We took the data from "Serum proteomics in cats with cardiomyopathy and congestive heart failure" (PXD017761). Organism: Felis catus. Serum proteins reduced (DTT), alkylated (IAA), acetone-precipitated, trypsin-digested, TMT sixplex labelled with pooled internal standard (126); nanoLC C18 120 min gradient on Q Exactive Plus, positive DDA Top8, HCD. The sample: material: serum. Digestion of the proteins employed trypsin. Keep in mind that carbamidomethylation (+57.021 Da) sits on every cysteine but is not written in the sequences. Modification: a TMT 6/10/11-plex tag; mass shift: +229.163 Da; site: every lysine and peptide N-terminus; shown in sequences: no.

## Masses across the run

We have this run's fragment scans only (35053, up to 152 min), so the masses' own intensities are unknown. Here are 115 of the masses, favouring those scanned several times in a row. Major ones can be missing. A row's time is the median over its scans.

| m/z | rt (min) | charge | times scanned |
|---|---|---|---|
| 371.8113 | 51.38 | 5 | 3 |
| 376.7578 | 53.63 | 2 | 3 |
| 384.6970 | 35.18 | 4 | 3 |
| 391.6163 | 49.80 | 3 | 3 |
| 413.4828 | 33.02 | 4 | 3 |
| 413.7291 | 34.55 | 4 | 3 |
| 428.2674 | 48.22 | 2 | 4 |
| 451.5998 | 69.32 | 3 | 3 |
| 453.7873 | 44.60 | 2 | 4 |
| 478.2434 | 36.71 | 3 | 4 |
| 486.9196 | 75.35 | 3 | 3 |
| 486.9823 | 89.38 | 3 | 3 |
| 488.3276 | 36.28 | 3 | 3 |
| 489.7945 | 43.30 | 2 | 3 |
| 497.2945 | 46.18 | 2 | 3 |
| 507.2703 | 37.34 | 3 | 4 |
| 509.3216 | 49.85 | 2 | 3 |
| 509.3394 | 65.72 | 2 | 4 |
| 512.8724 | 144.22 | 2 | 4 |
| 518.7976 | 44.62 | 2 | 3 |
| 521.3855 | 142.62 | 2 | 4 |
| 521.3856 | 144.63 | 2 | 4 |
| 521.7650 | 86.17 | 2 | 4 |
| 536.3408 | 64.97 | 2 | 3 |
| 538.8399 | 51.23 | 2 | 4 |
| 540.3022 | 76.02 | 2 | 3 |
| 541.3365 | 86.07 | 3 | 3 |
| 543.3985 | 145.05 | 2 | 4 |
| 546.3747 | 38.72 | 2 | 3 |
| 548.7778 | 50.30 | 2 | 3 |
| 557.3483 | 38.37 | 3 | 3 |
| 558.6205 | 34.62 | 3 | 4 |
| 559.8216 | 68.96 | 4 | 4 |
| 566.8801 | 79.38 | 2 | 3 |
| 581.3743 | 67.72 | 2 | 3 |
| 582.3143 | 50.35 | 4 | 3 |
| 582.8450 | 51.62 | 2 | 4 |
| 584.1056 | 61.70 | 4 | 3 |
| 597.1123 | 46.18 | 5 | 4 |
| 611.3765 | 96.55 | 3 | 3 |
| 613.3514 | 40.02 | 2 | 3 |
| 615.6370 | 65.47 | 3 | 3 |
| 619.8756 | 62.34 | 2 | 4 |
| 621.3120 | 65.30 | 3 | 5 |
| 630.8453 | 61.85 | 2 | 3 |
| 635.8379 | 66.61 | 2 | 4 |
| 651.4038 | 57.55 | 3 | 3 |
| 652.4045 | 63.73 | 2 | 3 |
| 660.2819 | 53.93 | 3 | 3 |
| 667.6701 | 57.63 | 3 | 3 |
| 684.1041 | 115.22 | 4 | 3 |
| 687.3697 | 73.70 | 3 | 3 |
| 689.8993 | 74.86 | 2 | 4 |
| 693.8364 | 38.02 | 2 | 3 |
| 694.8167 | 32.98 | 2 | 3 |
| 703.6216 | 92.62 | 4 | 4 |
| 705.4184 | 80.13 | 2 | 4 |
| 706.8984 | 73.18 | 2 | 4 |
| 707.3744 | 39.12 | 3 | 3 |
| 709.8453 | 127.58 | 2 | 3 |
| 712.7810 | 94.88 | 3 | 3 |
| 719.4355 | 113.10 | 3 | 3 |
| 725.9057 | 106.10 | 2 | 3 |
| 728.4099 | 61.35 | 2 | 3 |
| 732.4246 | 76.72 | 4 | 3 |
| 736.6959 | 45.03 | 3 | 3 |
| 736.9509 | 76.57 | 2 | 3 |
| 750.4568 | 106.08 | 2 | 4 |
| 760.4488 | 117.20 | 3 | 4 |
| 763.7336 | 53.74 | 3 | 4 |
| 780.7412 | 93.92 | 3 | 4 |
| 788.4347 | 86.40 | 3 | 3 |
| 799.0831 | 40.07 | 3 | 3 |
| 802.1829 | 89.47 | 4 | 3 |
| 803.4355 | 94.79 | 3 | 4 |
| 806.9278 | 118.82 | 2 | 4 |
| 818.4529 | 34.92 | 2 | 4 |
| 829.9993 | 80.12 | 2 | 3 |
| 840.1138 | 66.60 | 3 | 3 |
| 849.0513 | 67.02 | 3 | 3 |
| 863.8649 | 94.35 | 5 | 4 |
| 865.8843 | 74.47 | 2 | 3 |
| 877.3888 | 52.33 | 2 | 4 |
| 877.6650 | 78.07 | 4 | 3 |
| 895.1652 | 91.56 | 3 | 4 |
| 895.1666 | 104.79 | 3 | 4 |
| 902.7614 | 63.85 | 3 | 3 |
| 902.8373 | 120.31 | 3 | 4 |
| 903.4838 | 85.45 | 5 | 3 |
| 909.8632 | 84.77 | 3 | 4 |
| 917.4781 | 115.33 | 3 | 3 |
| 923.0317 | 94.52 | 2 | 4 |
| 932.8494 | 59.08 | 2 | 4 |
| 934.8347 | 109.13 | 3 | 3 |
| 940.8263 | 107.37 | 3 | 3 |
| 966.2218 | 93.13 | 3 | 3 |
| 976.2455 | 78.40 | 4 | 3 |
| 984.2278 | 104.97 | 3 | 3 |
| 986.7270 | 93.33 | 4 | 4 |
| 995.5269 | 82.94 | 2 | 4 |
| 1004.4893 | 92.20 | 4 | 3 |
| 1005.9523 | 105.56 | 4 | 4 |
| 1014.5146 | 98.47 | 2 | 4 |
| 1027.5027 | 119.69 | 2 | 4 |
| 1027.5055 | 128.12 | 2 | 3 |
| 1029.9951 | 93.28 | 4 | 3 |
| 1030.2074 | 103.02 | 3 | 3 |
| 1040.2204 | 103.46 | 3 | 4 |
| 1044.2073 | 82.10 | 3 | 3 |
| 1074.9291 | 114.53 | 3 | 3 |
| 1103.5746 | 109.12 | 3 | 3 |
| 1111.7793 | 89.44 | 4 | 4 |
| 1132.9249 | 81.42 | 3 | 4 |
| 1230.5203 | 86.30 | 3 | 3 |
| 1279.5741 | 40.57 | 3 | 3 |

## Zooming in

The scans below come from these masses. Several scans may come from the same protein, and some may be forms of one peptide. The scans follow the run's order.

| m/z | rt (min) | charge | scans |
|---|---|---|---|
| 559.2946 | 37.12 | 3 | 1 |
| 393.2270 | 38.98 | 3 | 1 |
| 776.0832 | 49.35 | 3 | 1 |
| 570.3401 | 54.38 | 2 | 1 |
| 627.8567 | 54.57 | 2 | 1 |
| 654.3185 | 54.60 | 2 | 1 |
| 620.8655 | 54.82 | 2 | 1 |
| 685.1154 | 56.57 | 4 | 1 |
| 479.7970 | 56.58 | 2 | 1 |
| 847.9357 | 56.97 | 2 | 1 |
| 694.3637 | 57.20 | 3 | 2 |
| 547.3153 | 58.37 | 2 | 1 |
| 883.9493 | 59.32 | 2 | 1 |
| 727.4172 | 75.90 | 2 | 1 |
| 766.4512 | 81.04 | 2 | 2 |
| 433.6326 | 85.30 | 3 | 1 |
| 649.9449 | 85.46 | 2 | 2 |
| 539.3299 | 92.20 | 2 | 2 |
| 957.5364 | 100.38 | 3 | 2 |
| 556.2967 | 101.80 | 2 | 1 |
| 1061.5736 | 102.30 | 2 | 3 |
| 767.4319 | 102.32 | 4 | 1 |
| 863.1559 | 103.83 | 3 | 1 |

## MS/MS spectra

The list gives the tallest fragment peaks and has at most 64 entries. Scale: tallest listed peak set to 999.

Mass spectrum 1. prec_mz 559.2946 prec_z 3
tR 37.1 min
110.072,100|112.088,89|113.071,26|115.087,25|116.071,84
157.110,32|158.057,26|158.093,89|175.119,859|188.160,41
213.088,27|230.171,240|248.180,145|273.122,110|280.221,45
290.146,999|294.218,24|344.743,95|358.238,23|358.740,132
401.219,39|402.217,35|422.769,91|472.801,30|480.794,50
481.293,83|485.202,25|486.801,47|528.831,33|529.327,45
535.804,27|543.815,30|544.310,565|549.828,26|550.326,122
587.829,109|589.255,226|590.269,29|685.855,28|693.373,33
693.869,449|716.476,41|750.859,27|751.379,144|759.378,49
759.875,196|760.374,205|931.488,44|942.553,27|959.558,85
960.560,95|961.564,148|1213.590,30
Annotated peaks: 175.119 (y1 +R); 290.146 (y2 +D); 589.255 (y5 +SPD); 294.218 (b1++ +K); 716.476 (b2 +E); 358.740 (b2++); 422.769 (b3++ +Q); 486.801 (b4++ +Q); 544.310 (b5++ +D); 587.829 (b6++ +S); 693.869 (b8++ +PD); 751.379 (b9++ +D); 157.110 (y1-H2O); 158.093 (y1-NH3); 273.122 (y2-NH3); 485.202 (y4-NH3); 535.804 (b5-NH3++); 213.088 (internal-PD); 112.088 (immonium R-NH3); 230.171 (tag ion)
Top hit: KEQQDSPDDR
How sure: 99%
Source protein: Serpin domain-containing protein (SERPINF2, A0ABI8AJH7)

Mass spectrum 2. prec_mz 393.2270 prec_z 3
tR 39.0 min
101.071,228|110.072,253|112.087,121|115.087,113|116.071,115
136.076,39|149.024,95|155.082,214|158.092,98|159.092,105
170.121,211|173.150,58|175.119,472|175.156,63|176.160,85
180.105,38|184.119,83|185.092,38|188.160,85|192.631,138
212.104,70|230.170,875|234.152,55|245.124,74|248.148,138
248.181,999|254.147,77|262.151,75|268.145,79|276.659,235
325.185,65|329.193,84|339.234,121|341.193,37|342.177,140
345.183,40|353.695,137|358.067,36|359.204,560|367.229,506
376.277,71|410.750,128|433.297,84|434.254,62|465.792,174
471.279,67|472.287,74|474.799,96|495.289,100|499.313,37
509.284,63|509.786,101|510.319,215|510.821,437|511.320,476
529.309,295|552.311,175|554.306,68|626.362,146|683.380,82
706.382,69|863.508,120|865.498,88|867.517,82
Annotated peaks: 175.119 (y1 +R); 262.151 (y2 +S); 359.204 (y3 +P); 180.105 (y3++); 472.287 (y4 +I); 529.309 (y5 +G); 626.362 (y6 +P); 683.380 (y7 +G); 367.229 (b1 +H); 184.119 (b1++); 495.289 (b2 +Q); 248.148 (b2++); 552.311 (b3 +G); 276.659 (b3++); 325.185 (b4++ +P); 706.382 (b5 +G); 353.695 (b5++); 158.092 (y1-NH3); 245.124 (y2-NH3); 341.193 (y3-H2O); 342.177 (y3-NH3); 268.145 (b3-NH3++); 345.183 (b5-NH3++); 339.234 (a1); 212.104 (internal-GPG); 101.071 (immonium Q); 110.072 (immonium H); 112.087 (immonium R-NH3); 230.170 (tag ion)
Top hit: HQGPGIPSR
How sure: 99%
Source protein: a variant or close relative of Ig lambda variable (A0A291NHA2)

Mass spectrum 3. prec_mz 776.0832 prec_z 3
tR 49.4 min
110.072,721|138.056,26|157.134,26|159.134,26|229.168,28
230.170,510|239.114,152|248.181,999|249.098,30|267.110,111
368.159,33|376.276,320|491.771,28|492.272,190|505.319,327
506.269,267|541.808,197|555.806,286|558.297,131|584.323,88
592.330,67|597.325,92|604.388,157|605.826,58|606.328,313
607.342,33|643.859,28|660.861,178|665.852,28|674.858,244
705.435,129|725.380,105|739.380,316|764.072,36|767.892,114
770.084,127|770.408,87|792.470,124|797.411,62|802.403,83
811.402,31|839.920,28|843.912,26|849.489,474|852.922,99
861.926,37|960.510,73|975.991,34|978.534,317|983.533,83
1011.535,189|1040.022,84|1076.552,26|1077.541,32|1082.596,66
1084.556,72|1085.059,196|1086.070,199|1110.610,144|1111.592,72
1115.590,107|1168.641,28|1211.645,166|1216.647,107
Annotated peaks: 376.276 (y1 +K); 505.319 (y2 +E); 604.388 (y3 +V); 705.435 (y4 +T); 792.470 (y5 +S); 849.489 (y6 +G); 978.534 (y7 +E); 1115.590 (y8 +H); 558.297 (y8++); 1216.647 (y9 +T); 802.403 (y12++ +CQV); 852.922 (y13++ +T); 368.159 (internal-THE); 110.072 (immonium H); 230.170 (tag ion)
Top hit: SRFTCQVTHEGSTVEK via the M+2 peak
How sure: 90%
Source protein: Ig-like domain-containing protein (A0ABI7XR57)

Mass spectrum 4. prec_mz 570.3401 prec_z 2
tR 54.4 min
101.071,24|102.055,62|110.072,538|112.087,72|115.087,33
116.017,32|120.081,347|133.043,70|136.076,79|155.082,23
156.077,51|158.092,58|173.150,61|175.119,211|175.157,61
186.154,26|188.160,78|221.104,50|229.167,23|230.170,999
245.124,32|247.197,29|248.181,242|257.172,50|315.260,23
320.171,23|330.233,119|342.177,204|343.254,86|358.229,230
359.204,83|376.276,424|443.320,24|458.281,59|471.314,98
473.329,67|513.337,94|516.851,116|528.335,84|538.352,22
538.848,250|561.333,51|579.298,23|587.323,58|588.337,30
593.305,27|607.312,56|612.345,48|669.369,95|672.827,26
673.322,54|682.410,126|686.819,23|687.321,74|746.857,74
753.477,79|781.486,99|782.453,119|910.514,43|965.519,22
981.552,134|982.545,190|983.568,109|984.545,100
Annotated peaks: 175.119 (y1 +R); 359.204 (y3 +PS); 612.345 (y6 +PGV); 669.369 (y7 +G); 782.453 (y8 +L); 358.229 (b1 +Q); 471.314 (b2 +L); 528.335 (b3 +G); 682.410 (b5 +PG); 781.486 (b6 +V); 158.092 (y1-NH3); 245.124 (y2-NH3); 342.177 (y3-NH3); 330.233 (a1); 443.320 (a2); 561.333 (p-H2O++); 101.071 (immonium Q); 112.087 (immonium R-NH3); 230.170 (tag ion)
Top hit: QLGPGVPSR
How sure: 99%
Source protein: Ig lambda variable (A0A291NHA2)

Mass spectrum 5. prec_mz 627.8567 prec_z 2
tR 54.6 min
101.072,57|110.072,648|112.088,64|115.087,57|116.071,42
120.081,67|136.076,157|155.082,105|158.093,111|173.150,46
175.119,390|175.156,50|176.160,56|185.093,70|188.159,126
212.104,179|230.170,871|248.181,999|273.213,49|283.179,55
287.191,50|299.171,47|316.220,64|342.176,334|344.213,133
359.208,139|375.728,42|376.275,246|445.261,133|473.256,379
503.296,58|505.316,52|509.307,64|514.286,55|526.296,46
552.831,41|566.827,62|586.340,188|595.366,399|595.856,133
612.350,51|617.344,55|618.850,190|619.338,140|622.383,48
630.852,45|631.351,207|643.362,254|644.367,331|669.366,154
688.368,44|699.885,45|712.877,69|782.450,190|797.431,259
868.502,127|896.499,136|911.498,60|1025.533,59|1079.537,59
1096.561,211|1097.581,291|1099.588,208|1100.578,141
Annotated peaks: 175.119 (y1 +R); 359.208 (y3 +PS); 612.350 (y6 +PGV); 669.366 (y7 +G); 782.450 (y8 +L); 911.498 (y9 +E); 344.213 (b1 +N); 473.256 (b2 +E); 586.340 (b3 +L); 643.362 (b4 +G); 797.431 (b6 +PG); 896.499 (b7 +V); 158.093 (y1-NH3); 342.176 (y3-NH3); 316.220 (a1); 445.261 (a2); 618.850 (p-H2O++); 619.338 (p-NH3++); 212.104 (internal-GPG); 112.088 (immonium R-NH3); 230.170 (tag ion)
Top hit: NELGPGVPSR
How sure: 99%
Source protein: a variant or close relative of Ig lambda variable (A0A291NHA2)

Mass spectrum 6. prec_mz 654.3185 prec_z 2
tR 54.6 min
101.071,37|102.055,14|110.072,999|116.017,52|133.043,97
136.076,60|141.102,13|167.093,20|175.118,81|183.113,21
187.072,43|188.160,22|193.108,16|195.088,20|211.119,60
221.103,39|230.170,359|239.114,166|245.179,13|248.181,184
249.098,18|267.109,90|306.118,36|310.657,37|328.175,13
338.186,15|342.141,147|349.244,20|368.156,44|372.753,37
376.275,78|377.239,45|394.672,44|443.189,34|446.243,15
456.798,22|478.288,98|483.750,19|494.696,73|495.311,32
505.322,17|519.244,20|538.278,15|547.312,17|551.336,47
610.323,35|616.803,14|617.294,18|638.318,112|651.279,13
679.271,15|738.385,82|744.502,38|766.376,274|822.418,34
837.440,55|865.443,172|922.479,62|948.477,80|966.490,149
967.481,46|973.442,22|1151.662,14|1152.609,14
Annotated peaks: 342.141 (y3 +HEG); 443.189 (y4 +T); 377.239 (b1 +F); 478.288 (b2 +T); 638.318 (b3 +C); 766.376 (b4 +Q); 865.443 (b5 +V); 966.490 (b6 +T); 616.803 (b8++ +HE); 187.072 (y2-H2O); 948.477 (b6-H2O); 349.244 (a1); 610.323 (a3); 738.385 (a4); 211.119 (internal-TH-CO); 221.103 (internal-TH-H2O); 239.114 (internal-TH); 249.098 (internal-HE-H2O); 267.109 (internal-HE); 368.156 (internal-THE); 101.071 (immonium Q); 102.055 (immonium E); 110.072 (immonium H); 133.043 (immonium C(cam)); 230.170 (tag ion)
Top hit: FTCQVTHEG
How sure: 99%
Source protein: Ig-like domain-containing protein (A0ABI7XR57)

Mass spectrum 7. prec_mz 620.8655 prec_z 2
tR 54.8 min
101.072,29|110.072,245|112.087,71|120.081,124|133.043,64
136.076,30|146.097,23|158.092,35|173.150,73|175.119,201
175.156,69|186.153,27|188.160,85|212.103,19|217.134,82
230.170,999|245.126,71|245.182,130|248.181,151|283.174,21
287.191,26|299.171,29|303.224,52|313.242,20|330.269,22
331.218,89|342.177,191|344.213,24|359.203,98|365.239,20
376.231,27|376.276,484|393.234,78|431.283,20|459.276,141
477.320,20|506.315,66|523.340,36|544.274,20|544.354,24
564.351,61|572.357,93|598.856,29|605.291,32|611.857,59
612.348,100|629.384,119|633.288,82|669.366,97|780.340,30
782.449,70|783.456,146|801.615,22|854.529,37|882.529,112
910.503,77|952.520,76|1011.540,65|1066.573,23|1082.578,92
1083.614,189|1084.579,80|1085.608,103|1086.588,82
Relative to scan 4, this peptide measures about 101.05 Da heavier. Recurring here: scan 4's y1, y3, y6, y7 and y8. Shifted by that mass: scan 4's b1 to 459.276 (b2 here), b2 to 572.357 (b3 here), b3 to 629.384 (b4 here), b5 to 783.456 (b6 here), b6 to 882.529 (b7 here).
Annotated peaks: 175.119 (y1 +R); 359.203 (y3 +PS); 612.348 (y6 +PGV); 669.366 (y7 +G); 782.449 (y8 +L); 910.503 (y9 +Q); 331.218 (b1 +T); 459.276 (b2 +Q); 572.357 (b3 +L); 629.384 (b4 +G); 783.456 (b6 +PG); 882.529 (b7 +V); 158.092 (y1-NH3); 245.126 (y2-NH3); 342.177 (y3-NH3); 303.224 (a1); 431.283 (a2); 854.529 (a7); 611.857 (p-H2O++); 212.103 (internal-GPG); 299.171 (internal-QLG); 101.072 (immonium Q); 112.087 (immonium R-NH3); 230.170 (tag ion)
Top hit: TQLGPGVPSR
How sure: 99%
Source protein: Ig lambda variable (A0A291NHA2)

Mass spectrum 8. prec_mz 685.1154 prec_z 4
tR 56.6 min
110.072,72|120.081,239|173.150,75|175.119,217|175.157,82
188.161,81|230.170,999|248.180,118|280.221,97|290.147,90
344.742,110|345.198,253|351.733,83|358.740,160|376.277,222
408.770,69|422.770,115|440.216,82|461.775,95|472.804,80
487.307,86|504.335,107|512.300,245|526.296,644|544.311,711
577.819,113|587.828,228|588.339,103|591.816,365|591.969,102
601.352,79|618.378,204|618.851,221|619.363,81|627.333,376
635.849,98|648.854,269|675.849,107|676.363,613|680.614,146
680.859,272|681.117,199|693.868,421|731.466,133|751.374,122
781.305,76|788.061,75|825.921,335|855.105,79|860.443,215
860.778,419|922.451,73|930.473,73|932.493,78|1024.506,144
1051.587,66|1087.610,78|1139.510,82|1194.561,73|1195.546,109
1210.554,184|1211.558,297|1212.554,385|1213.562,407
Relative to scan 1, the neutral mass is about 1061.57 Da heavier. Recurring here: that scan's b2++, b3++, b5++, b6++, b8++ and b9++.
Annotated peaks: 376.277 (y1 +K); 504.335 (y2 +Q); 618.378 (y3 +N); 731.466 (y4 +L); 618.851 (y8++); 676.363 (y9++ +D); 825.921 (y12++ +SPD); 358.740 (b2++ +KE); 422.770 (b3++ +Q); 1087.610 (b5 +QD); 544.311 (b5++); 587.828 (b6++ +S); 693.868 (b8++ +PD); 751.374 (b9++ +D); 788.061 (b16+++); 487.307 (y2-NH3); 601.352 (y3-NH3); 680.614 (p-H2O++++); 680.859 (p-NH3++++); 120.081 (immonium F); 230.170 (tag ion)
Top hit: KEQQDSPDDRDSFLNQK
How sure: 99%
Source protein: Serpin domain-containing protein (SERPINF2, A0ABI8AJH7)

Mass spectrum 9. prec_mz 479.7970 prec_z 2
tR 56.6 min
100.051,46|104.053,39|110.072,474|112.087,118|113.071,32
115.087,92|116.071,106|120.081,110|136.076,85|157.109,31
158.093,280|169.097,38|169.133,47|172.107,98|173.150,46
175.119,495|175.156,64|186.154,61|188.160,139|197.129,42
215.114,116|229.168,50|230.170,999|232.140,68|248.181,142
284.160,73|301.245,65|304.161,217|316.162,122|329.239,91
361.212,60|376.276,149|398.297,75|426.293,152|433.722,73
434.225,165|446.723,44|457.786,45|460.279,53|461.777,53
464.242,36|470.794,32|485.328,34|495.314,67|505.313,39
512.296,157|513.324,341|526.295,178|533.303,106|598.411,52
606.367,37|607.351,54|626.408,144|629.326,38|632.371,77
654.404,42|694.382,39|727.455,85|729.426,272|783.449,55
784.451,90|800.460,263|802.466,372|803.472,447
Annotated peaks: 175.119 (y1 +R); 232.140 (y2 +G); 533.303 (y5 +SLT); 632.371 (y6 +V); 426.293 (b2 +PV); 513.324 (b3 +S); 626.408 (b4 +L); 727.455 (b5 +T); 157.109 (y1-H2O); 158.093 (y1-NH3); 215.114 (y2-NH3); 316.162 (y3-NH3); 495.314 (b3-H2O); 398.297 (a2); 485.328 (a3); 598.411 (a4); 470.794 (p-H2O++); 112.087 (immonium R-NH3); 230.170 (tag ion)
Top hit: PVSLTGR
How sure: 99%
Source protein: Serpin domain-containing protein (SERPINF2, A0ABI8AJH7)

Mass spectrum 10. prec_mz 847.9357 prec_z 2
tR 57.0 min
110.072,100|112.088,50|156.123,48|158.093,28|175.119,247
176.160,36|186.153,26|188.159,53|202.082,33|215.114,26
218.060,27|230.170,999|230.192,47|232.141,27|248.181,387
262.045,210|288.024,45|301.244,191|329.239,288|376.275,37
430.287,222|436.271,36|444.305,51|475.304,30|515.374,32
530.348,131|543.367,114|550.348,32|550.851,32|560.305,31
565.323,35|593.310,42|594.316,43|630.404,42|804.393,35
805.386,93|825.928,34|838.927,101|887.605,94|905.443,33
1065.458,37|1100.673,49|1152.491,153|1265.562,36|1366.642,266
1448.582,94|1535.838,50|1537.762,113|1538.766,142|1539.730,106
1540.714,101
Annotated peaks: 175.119 (y1 +R); 232.141 (y2 +G); 804.393 (y8); 905.443 (y9 +T); 1366.642 (y13); 329.239 (b1 +V); 430.287 (b2 +T); 543.367 (b3 +I); 630.404 (b4 +S); 158.093 (y1-NH3); 215.114 (y2-NH3); 301.244 (a1); 515.374 (a3); 838.927 (p-H2O++); 112.088 (immonium R-NH3); 230.170 (tag ion)
Top hit: VTISCTGSNSNIGR
How sure: 99%
Source protein: Ig lambda variable (A0A291NHA9)

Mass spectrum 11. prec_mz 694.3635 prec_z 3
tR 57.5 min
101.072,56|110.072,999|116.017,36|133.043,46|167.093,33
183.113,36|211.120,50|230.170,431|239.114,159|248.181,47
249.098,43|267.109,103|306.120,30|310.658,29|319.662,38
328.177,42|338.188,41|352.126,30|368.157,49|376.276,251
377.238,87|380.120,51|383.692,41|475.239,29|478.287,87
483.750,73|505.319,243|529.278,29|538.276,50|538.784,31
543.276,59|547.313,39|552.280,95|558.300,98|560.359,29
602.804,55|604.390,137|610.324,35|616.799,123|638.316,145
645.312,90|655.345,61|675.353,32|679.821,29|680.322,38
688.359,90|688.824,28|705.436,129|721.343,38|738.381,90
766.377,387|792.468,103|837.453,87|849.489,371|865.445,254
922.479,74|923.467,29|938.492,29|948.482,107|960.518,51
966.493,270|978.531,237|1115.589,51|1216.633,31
Relative to scan 6, this peptide measures about 773.45 Da heavier. Shared peaks include that scan's b1, b2, b3, b4, b5, b6 and b8++. Moved by the same mass: that scan's y3 to 1115.589 (y8 here), y4 to 1216.633 (y9 here).
Annotated peaks: 376.276 (y1 +K); 505.319 (y2 +E); 604.390 (y3 +V); 705.436 (y4 +T); 792.468 (y5 +S); 849.489 (y6 +G); 978.531 (y7 +E); 1115.589 (y8 +H); 558.300 (y8++); 1216.633 (y9 +T); 377.238 (b1 +F); 478.287 (b2 +T); 638.316 (b3 +C); 766.377 (b4 +Q); 865.445 (b5 +V); 966.493 (b6 +T); 552.280 (b7++ +H); 616.799 (b8++ +E); 645.312 (b9++ +G); 688.824 (b10++ +S); 960.518 (y7-H2O); 948.482 (b6-H2O); 543.276 (b7-H2O++); 679.821 (b10-H2O++); 610.324 (a3); 738.381 (a4); 837.453 (a5); 938.492 (a6); 688.359 (p-H2O+++); 211.120 (internal-TH-CO); 239.114 (internal-TH); 249.098 (internal-HE-H2O); 267.109 (internal-HE); 368.157 (internal-THE); 101.072 (immonium Q); 110.072 (immonium H); 133.043 (immonium C(cam)); 230.170 (tag ion); 680.322 (b10-H2O++ M+1)
Top hit: FTCQVTHEGSTVEK
How sure: 99%
Source protein: Ig-like domain-containing protein (A0ABI7XR57)

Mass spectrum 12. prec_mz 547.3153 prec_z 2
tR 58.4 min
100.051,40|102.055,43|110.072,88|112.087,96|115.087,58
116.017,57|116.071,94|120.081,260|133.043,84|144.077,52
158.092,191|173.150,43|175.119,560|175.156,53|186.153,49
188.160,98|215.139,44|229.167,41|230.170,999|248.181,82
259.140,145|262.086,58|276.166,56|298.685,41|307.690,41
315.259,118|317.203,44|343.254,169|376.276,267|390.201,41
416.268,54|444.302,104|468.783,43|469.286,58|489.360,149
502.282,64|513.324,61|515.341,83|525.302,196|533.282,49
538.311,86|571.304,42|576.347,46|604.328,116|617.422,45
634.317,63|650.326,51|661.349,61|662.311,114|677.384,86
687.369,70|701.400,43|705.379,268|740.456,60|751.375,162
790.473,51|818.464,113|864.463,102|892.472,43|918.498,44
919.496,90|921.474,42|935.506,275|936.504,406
Annotated peaks: none made
Top hit: unidentified

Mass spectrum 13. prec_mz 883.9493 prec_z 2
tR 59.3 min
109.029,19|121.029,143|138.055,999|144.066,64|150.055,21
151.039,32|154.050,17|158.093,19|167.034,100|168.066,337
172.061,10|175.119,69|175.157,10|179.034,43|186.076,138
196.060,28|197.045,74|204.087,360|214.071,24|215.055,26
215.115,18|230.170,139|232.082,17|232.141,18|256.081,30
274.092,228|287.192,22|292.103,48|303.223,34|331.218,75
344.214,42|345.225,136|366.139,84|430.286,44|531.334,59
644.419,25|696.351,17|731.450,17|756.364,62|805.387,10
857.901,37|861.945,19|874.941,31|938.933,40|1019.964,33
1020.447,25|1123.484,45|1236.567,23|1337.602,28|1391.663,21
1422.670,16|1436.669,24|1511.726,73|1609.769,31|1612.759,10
Annotated peaks: 175.119 (y1 +R); 232.141 (y2 +G); 345.225 (y3 +I); 805.387 (y8); 1123.484 (y11 +SCA); 1236.567 (y12 +I); 1337.602 (y13 +T); 1436.669 (y14 +V); 331.218 (b1 +T); 430.286 (b2 +V); 531.334 (b3 +T); 644.419 (b4 +I); 731.450 (b5 +S); 1422.670 (b12); 158.093 (y1-NH3); 215.115 (y2-NH3); 303.223 (a1); 874.941 (p-H2O++); 230.170 (tag ion)
Top hit: TVTISCAGSSNDIGR
How sure: 99%
Source protein: Ig lambda variable (A0A291NHA0)

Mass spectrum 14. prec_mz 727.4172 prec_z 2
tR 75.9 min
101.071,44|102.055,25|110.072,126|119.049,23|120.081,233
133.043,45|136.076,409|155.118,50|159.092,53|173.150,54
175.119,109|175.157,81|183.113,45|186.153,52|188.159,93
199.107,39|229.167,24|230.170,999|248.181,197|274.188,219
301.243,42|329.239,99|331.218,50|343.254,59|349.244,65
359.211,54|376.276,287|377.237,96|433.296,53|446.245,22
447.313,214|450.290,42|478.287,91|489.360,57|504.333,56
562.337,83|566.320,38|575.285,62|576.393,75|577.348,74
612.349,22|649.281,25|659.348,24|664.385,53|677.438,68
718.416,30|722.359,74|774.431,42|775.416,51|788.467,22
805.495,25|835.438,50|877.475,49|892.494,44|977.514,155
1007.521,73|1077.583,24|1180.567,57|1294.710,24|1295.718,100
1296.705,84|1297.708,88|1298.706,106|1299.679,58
Annotated peaks: 376.276 (y1 +K); 433.296 (y2 +G); 562.337 (y3 +Q[+0.9840]); 877.475 (y6 +LDS); 1077.583 (y8 +TV); 377.237 (b1 +F); 478.287 (b2 +T); 577.348 (b3 +V); 892.494 (b6 +LDS); 349.244 (a1); 450.290 (a2); 718.416 (p-H2O++); 120.081 (immonium F); 230.170 (tag ion)
Top hit: FTVLDSQ[+0.9840]GK
How sure: 98%
Source protein: UDP-glucose glycoprotein glucosyltransferase 1 (UGGT1, A0ABI7YAP5)

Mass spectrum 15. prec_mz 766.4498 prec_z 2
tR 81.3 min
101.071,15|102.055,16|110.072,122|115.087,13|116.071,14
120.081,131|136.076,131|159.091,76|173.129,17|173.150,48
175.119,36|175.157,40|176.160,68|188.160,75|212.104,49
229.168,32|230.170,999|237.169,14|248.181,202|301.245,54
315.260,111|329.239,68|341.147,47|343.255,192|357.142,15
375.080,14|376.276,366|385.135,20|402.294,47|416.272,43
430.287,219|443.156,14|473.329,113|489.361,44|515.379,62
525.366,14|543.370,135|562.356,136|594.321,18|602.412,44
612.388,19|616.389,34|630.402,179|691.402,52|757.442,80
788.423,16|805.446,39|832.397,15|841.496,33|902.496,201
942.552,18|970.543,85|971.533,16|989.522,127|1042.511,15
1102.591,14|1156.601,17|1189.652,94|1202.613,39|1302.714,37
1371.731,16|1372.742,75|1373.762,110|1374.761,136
Annotated peaks: 376.276 (y1 +K); 562.356 (y2 +W); 691.402 (y3 +E); 805.446 (y4 +N); 902.496 (y5 +P); 989.522 (y6 +S); 1102.591 (y7 +L); 1189.652 (y8 +S); 343.255 (b1 +L); 430.287 (b2 +S); 543.370 (b3 +L); 630.402 (b4 +S); 841.496 (b6 +PN); 970.543 (b7 +E); 1156.601 (b8 +W); 788.423 (y4-NH3); 971.533 (y6-H2O); 525.366 (b3-H2O); 612.388 (b4-H2O); 315.260 (a1); 402.294 (a2); 515.379 (a3); 602.412 (a4); 942.552 (a7); 757.442 (p-H2O++); 212.104 (internal-PN); 341.147 (internal-PNE); 102.055 (immonium E); 159.091 (immonium W); 230.170 (tag ion)
Top hit: LSLSPNEWK
How sure: 99%
Source protein: Ig-like domain-containing protein (A0ABI7XR57)

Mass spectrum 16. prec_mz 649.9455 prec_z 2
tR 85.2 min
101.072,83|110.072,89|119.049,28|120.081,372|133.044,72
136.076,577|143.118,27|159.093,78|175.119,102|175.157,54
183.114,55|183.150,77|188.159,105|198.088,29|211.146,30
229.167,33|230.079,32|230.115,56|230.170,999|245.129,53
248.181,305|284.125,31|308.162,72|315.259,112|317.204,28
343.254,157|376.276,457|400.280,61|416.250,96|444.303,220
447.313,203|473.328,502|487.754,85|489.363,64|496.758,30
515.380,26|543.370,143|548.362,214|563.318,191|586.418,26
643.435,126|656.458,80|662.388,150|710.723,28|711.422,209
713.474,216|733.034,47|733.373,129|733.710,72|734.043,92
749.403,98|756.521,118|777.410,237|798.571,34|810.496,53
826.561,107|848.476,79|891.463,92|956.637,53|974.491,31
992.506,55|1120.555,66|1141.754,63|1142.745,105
Annotated peaks: 376.276 (y1 +K); 473.328 (y2 +P); 586.418 (y3 +L); 643.435 (y4 +G); 756.521 (y5 +L); 956.637 (y7 +TV); 343.254 (b1 +L); 444.303 (b2 +T); 543.370 (b3 +V); 656.458 (b4 +L); 713.474 (b5 +G); 826.561 (b6 +L); 315.259 (a1); 515.380 (a3); 798.571 (a6); 230.170 (tag ion)
Top hit: LTVLGLPK
How sure: 99%
Source protein: Ig lambda variable (A0A291NHA2)

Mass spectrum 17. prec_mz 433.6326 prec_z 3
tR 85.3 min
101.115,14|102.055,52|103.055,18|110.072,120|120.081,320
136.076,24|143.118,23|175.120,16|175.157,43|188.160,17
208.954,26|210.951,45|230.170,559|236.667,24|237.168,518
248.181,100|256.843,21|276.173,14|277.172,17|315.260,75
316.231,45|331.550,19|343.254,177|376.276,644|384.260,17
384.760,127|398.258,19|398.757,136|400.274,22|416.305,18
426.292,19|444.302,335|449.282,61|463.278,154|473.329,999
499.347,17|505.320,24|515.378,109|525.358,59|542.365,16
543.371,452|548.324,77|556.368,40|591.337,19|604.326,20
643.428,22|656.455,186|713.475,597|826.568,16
Same neutral mass as scan 16, in a different charge state and at about the same time. The peaks in common include scan 16's b2, b3, b4, b5, b6, y1, y2 and y4.
Annotated peaks: 376.276 (y1 +K); 473.329 (y2 +P); 237.168 (y2++); 643.428 (y4 +GL); 343.254 (b1 +L); 444.302 (b2 +T); 543.371 (b3 +V); 656.455 (b4 +L); 713.475 (b5 +G); 826.568 (b6 +L); 426.292 (b2-H2O); 525.358 (b3-H2O); 315.260 (a1); 416.305 (a2); 515.378 (a3); 230.170 (tag ion)
Top hit: LTVLGLPK
How sure: 99%
Source protein: Ig lambda variable (A0A291NHA2)

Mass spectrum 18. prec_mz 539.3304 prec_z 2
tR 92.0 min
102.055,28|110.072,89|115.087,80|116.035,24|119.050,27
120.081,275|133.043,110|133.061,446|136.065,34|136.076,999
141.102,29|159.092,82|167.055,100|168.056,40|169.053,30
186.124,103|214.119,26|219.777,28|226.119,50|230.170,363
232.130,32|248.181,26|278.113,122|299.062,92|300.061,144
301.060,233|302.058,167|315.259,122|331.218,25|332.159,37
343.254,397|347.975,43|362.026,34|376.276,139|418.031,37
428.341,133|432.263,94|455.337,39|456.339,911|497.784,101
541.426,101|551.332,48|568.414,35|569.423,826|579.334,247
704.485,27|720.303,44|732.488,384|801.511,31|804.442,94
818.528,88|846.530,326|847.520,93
Annotated peaks: 133.061 (y1 +N); 232.130 (y2 +V); 343.254 (b1 +L); 456.339 (b2 +L); 569.423 (b3 +I); 732.488 (b4 +Y); 846.530 (b5 +N); 116.035 (y1-NH3); 214.119 (y2-H2O); 315.259 (a1); 428.341 (a2); 541.426 (a3); 278.113 (internal-YN); 136.076 (immonium Y); 230.170 (tag ion)
Top hit: LLIYNVN
How sure: 98%
Source protein: Ig lambda variable (A0A291NHA0)

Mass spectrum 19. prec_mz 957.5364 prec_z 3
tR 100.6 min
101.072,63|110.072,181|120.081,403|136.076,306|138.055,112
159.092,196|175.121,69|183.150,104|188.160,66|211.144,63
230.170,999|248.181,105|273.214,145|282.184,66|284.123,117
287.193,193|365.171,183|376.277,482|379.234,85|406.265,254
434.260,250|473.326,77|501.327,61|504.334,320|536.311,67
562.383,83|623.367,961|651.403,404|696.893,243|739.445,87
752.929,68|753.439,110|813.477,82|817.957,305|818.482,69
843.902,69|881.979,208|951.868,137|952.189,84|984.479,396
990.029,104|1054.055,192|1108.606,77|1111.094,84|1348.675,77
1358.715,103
Annotated peaks: 376.277 (y1 +K); 504.334 (y3 +GA); 651.403 (y4 +F); 1108.606 (y8); 287.193 (b1 +G); 434.260 (b2 +F); 501.327 (b5++ +PIK); 623.367 (b7++ +ED); 696.893 (b8++ +F); 753.439 (b9++ +L); 817.957 (b10++ +E); 881.979 (b11++ +Q); 990.029 (b13++ +SE); 1054.055 (b14++ +Q); 1348.675 (y10-NH3); 406.265 (a2); 951.868 (p-NH3+++); 183.150 (internal-PI-CO); 211.144 (internal-PI); 101.072 (immonium Q); 120.081 (immonium F); 230.170 (tag ion)
Top hit: GFPIKEDFLEQSEQLFGAK
How sure: 99%
Source protein: Serpin domain-containing protein (SERPINF2, A0ABI8AJH7)

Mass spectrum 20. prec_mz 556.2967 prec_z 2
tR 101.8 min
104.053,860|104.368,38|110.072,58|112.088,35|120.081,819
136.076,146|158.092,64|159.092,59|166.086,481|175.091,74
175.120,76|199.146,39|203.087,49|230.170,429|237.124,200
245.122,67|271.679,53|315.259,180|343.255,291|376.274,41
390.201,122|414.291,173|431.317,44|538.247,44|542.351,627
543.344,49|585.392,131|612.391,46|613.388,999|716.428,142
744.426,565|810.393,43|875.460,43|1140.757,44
Annotated peaks: 166.086 (y1 +F); 237.124 (y2 +A); 343.255 (b1 +L); 414.291 (b2 +A); 542.351 (b3 +Q); 613.388 (b4 +A); 744.426 (b5 +M); 315.259 (a1); 585.392 (a4); 175.091 (internal-AM-CO); 203.087 (internal-AM); 104.053 (immonium M); 120.081 (immonium F); 230.170 (tag ion)
Top hit: LAQAMMAF
How sure: 99%
Source protein: Serpin domain-containing protein (SERPINF2, A0ABI8AJH7)

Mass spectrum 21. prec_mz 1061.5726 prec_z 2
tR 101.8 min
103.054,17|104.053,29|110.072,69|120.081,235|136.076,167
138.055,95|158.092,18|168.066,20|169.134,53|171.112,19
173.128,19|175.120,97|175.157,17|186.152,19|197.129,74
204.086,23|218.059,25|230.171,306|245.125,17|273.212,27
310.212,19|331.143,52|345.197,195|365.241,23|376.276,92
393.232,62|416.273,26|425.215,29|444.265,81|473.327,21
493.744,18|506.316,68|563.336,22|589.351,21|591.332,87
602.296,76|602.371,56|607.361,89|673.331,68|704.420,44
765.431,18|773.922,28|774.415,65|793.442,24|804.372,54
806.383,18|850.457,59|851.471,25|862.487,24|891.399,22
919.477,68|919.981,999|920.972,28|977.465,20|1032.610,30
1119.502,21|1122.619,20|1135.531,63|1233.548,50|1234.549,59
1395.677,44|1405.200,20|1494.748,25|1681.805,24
Annotated peaks: none made
Top hit: no reliable match

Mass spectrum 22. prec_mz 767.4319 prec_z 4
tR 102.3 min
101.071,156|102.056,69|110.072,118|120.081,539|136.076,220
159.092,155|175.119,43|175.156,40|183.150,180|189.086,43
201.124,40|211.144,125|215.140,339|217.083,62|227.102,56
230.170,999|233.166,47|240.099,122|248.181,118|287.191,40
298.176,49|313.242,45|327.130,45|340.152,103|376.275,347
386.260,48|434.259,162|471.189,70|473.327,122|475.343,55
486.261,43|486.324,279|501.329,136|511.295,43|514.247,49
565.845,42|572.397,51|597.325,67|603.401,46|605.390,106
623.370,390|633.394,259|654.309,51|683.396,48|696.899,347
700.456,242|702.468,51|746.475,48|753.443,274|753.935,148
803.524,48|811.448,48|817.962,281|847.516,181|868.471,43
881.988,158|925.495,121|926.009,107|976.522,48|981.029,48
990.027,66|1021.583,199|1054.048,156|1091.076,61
Relative to scan 19, the neutral mass is about 196.11 Da heavier. The peaks in common include that scan's b5++, b7++, b8++, b9++, b10++, b11++, b13++ and b14++. Moved by the same mass: that scan's y1 to 572.397 (y3 here), y3 to 700.456 (y5 here), y4 to 847.516 (y6 here).
Annotated peaks: 215.140 (y2 +PV); 572.397 (y3 +K); 700.456 (y5 +GA); 847.516 (y6 +F); 287.191 (b1 +G); 434.259 (b2 +F); 501.329 (b5++ +PIK); 565.845 (b6++ +E); 623.370 (b7++ +D); 696.899 (b8++ +F); 753.443 (b9++ +L); 817.962 (b10++ +E); 881.988 (b11++ +Q); 925.495 (b12++ +S); 990.027 (b13++ +E); 1054.048 (b14++ +Q); 981.029 (b13-H2O++); 183.150 (internal-PI-CO); 189.086 (internal-SE-CO); 211.144 (internal-PI); 217.083 (internal-SE); 486.324 (internal-GAK); 633.394 (internal-FGAK); 101.071 (immonium Q); 102.056 (immonium E); 120.081 (immonium F); 230.170 (tag ion)
Top hit: GFPIKEDFLEQSEQLFGAKPV
How sure: 99%
Source protein: Serpin domain-containing protein (SERPINF2, A0ABI8AJH7)

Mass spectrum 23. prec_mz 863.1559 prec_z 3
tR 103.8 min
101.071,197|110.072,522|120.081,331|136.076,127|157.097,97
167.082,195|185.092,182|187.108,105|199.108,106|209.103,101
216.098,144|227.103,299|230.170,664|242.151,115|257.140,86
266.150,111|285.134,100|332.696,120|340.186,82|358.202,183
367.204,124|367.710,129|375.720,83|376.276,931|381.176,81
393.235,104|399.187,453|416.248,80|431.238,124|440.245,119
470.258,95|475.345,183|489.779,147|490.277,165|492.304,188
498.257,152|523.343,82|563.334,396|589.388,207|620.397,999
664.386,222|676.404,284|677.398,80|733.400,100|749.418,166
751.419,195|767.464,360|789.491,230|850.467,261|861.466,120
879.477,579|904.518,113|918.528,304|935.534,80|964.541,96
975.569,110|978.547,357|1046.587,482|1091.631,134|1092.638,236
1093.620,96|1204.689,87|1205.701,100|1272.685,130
Annotated peaks: 376.276 (y1 +K); 523.343 (y2 +F); 620.397 (y3 +P); 767.464 (y4 +F); 904.518 (y5 +H); 975.569 (y6 +A); 416.248 (b1 +W); 676.404 (b3 +FL); 789.491 (b4 +L); 918.528 (b5 +E); 1046.587 (b6 +Q); 1272.685 (b8 +PE); 375.720 (y4-NH3++); 340.186 (internal-PEI); 470.258 (internal-EIQV); 101.071 (immonium Q); 110.072 (immonium H); 120.081 (immonium F); 230.170 (tag ion)
Top hit: WFLLEQPEIQVAHFPFK
How sure: 99%
Source protein: Serpin domain-containing protein (SERPINF2, A0ABI8AJH7)

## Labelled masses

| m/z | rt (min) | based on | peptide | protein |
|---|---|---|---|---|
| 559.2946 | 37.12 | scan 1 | KEQQDSPDDR | SERPINF2 |
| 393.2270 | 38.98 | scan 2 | HQGPGIPSR | a variant or close relative of Ig lambda variable (A0A291NHA2) |
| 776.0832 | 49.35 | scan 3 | SRFTCQVTHEGSTVEK via the M+2 peak | Ig-like domain-containing protein (A0ABI7XR57) |
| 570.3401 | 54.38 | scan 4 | QLGPGVPSR | Ig lambda variable (A0A291NHA2) |
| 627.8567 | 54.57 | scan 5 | NELGPGVPSR | a variant or close relative of Ig lambda variable (A0A291NHA2) |
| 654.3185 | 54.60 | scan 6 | FTCQVTHEG | Ig-like domain-containing protein (A0ABI7XR57) |
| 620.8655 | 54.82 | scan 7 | TQLGPGVPSR | Ig lambda variable (A0A291NHA2) |
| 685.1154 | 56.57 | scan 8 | KEQQDSPDDRDSFLNQK | SERPINF2 |
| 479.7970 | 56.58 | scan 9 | PVSLTGR | SERPINF2 |
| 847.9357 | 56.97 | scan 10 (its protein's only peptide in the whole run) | VTISCTGSNSNIGR | Ig lambda variable (A0A291NHA9) (rests on one peptide) |
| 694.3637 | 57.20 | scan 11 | FTCQVTHEGSTVEK | Ig-like domain-containing protein (A0ABI7XR57) |
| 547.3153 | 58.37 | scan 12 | unknown | - |
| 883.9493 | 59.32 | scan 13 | TVTISCAGSSNDIGR | Ig lambda variable (A0A291NHA0) |
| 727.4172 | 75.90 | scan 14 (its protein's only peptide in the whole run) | FTVLDSQ[+0.9840]GK | UGGT1 (rests on one peptide) |
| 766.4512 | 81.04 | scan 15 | LSLSPNEWK | Ig-like domain-containing protein (A0ABI7XR57) |
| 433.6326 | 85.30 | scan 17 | LTVLGLPK | Ig lambda variable (A0A291NHA2) |
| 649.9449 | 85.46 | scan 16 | LTVLGLPK | Ig lambda variable (A0A291NHA2) |
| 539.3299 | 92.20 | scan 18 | LLIYNVN | Ig lambda variable (A0A291NHA0) |
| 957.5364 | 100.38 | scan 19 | GFPIKEDFLEQSEQLFGAK | SERPINF2 |
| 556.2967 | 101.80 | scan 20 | LAQAMMAF | SERPINF2 |
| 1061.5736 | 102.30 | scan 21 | unknown | - |
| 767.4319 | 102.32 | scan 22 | GFPIKEDFLEQSEQLFGAKPV | SERPINF2 |
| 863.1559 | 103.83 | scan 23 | WFLLEQPEIQVAHFPFK | SERPINF2 |

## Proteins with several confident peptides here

- Scans 1, 8, 9, 19, 20, 22 and 23: 7 peptides of Serpin domain-containing protein (SERPINF2, A0ABI8AJH7). These scans cover residues 90-97, 179-204, 285-301 and 453-469 of its 499 residues.
- Scans 2, 4, 5, 7, 16 and 17: 5 peptides of Ig lambda variable (A0A291NHA2) or of its close relatives.
- Scans 3, 6, 11 and 15: 4 peptides of Ig-like domain-containing protein (A0ABI7XR57). These scans cover residues 72-80 and 83-98 of its 106 residues.
- Scans 13 and 18: 2 peptides of Ig lambda variable (A0A291NHA0). These scans cover residues 36-50 and 67-73 of its 191 residues.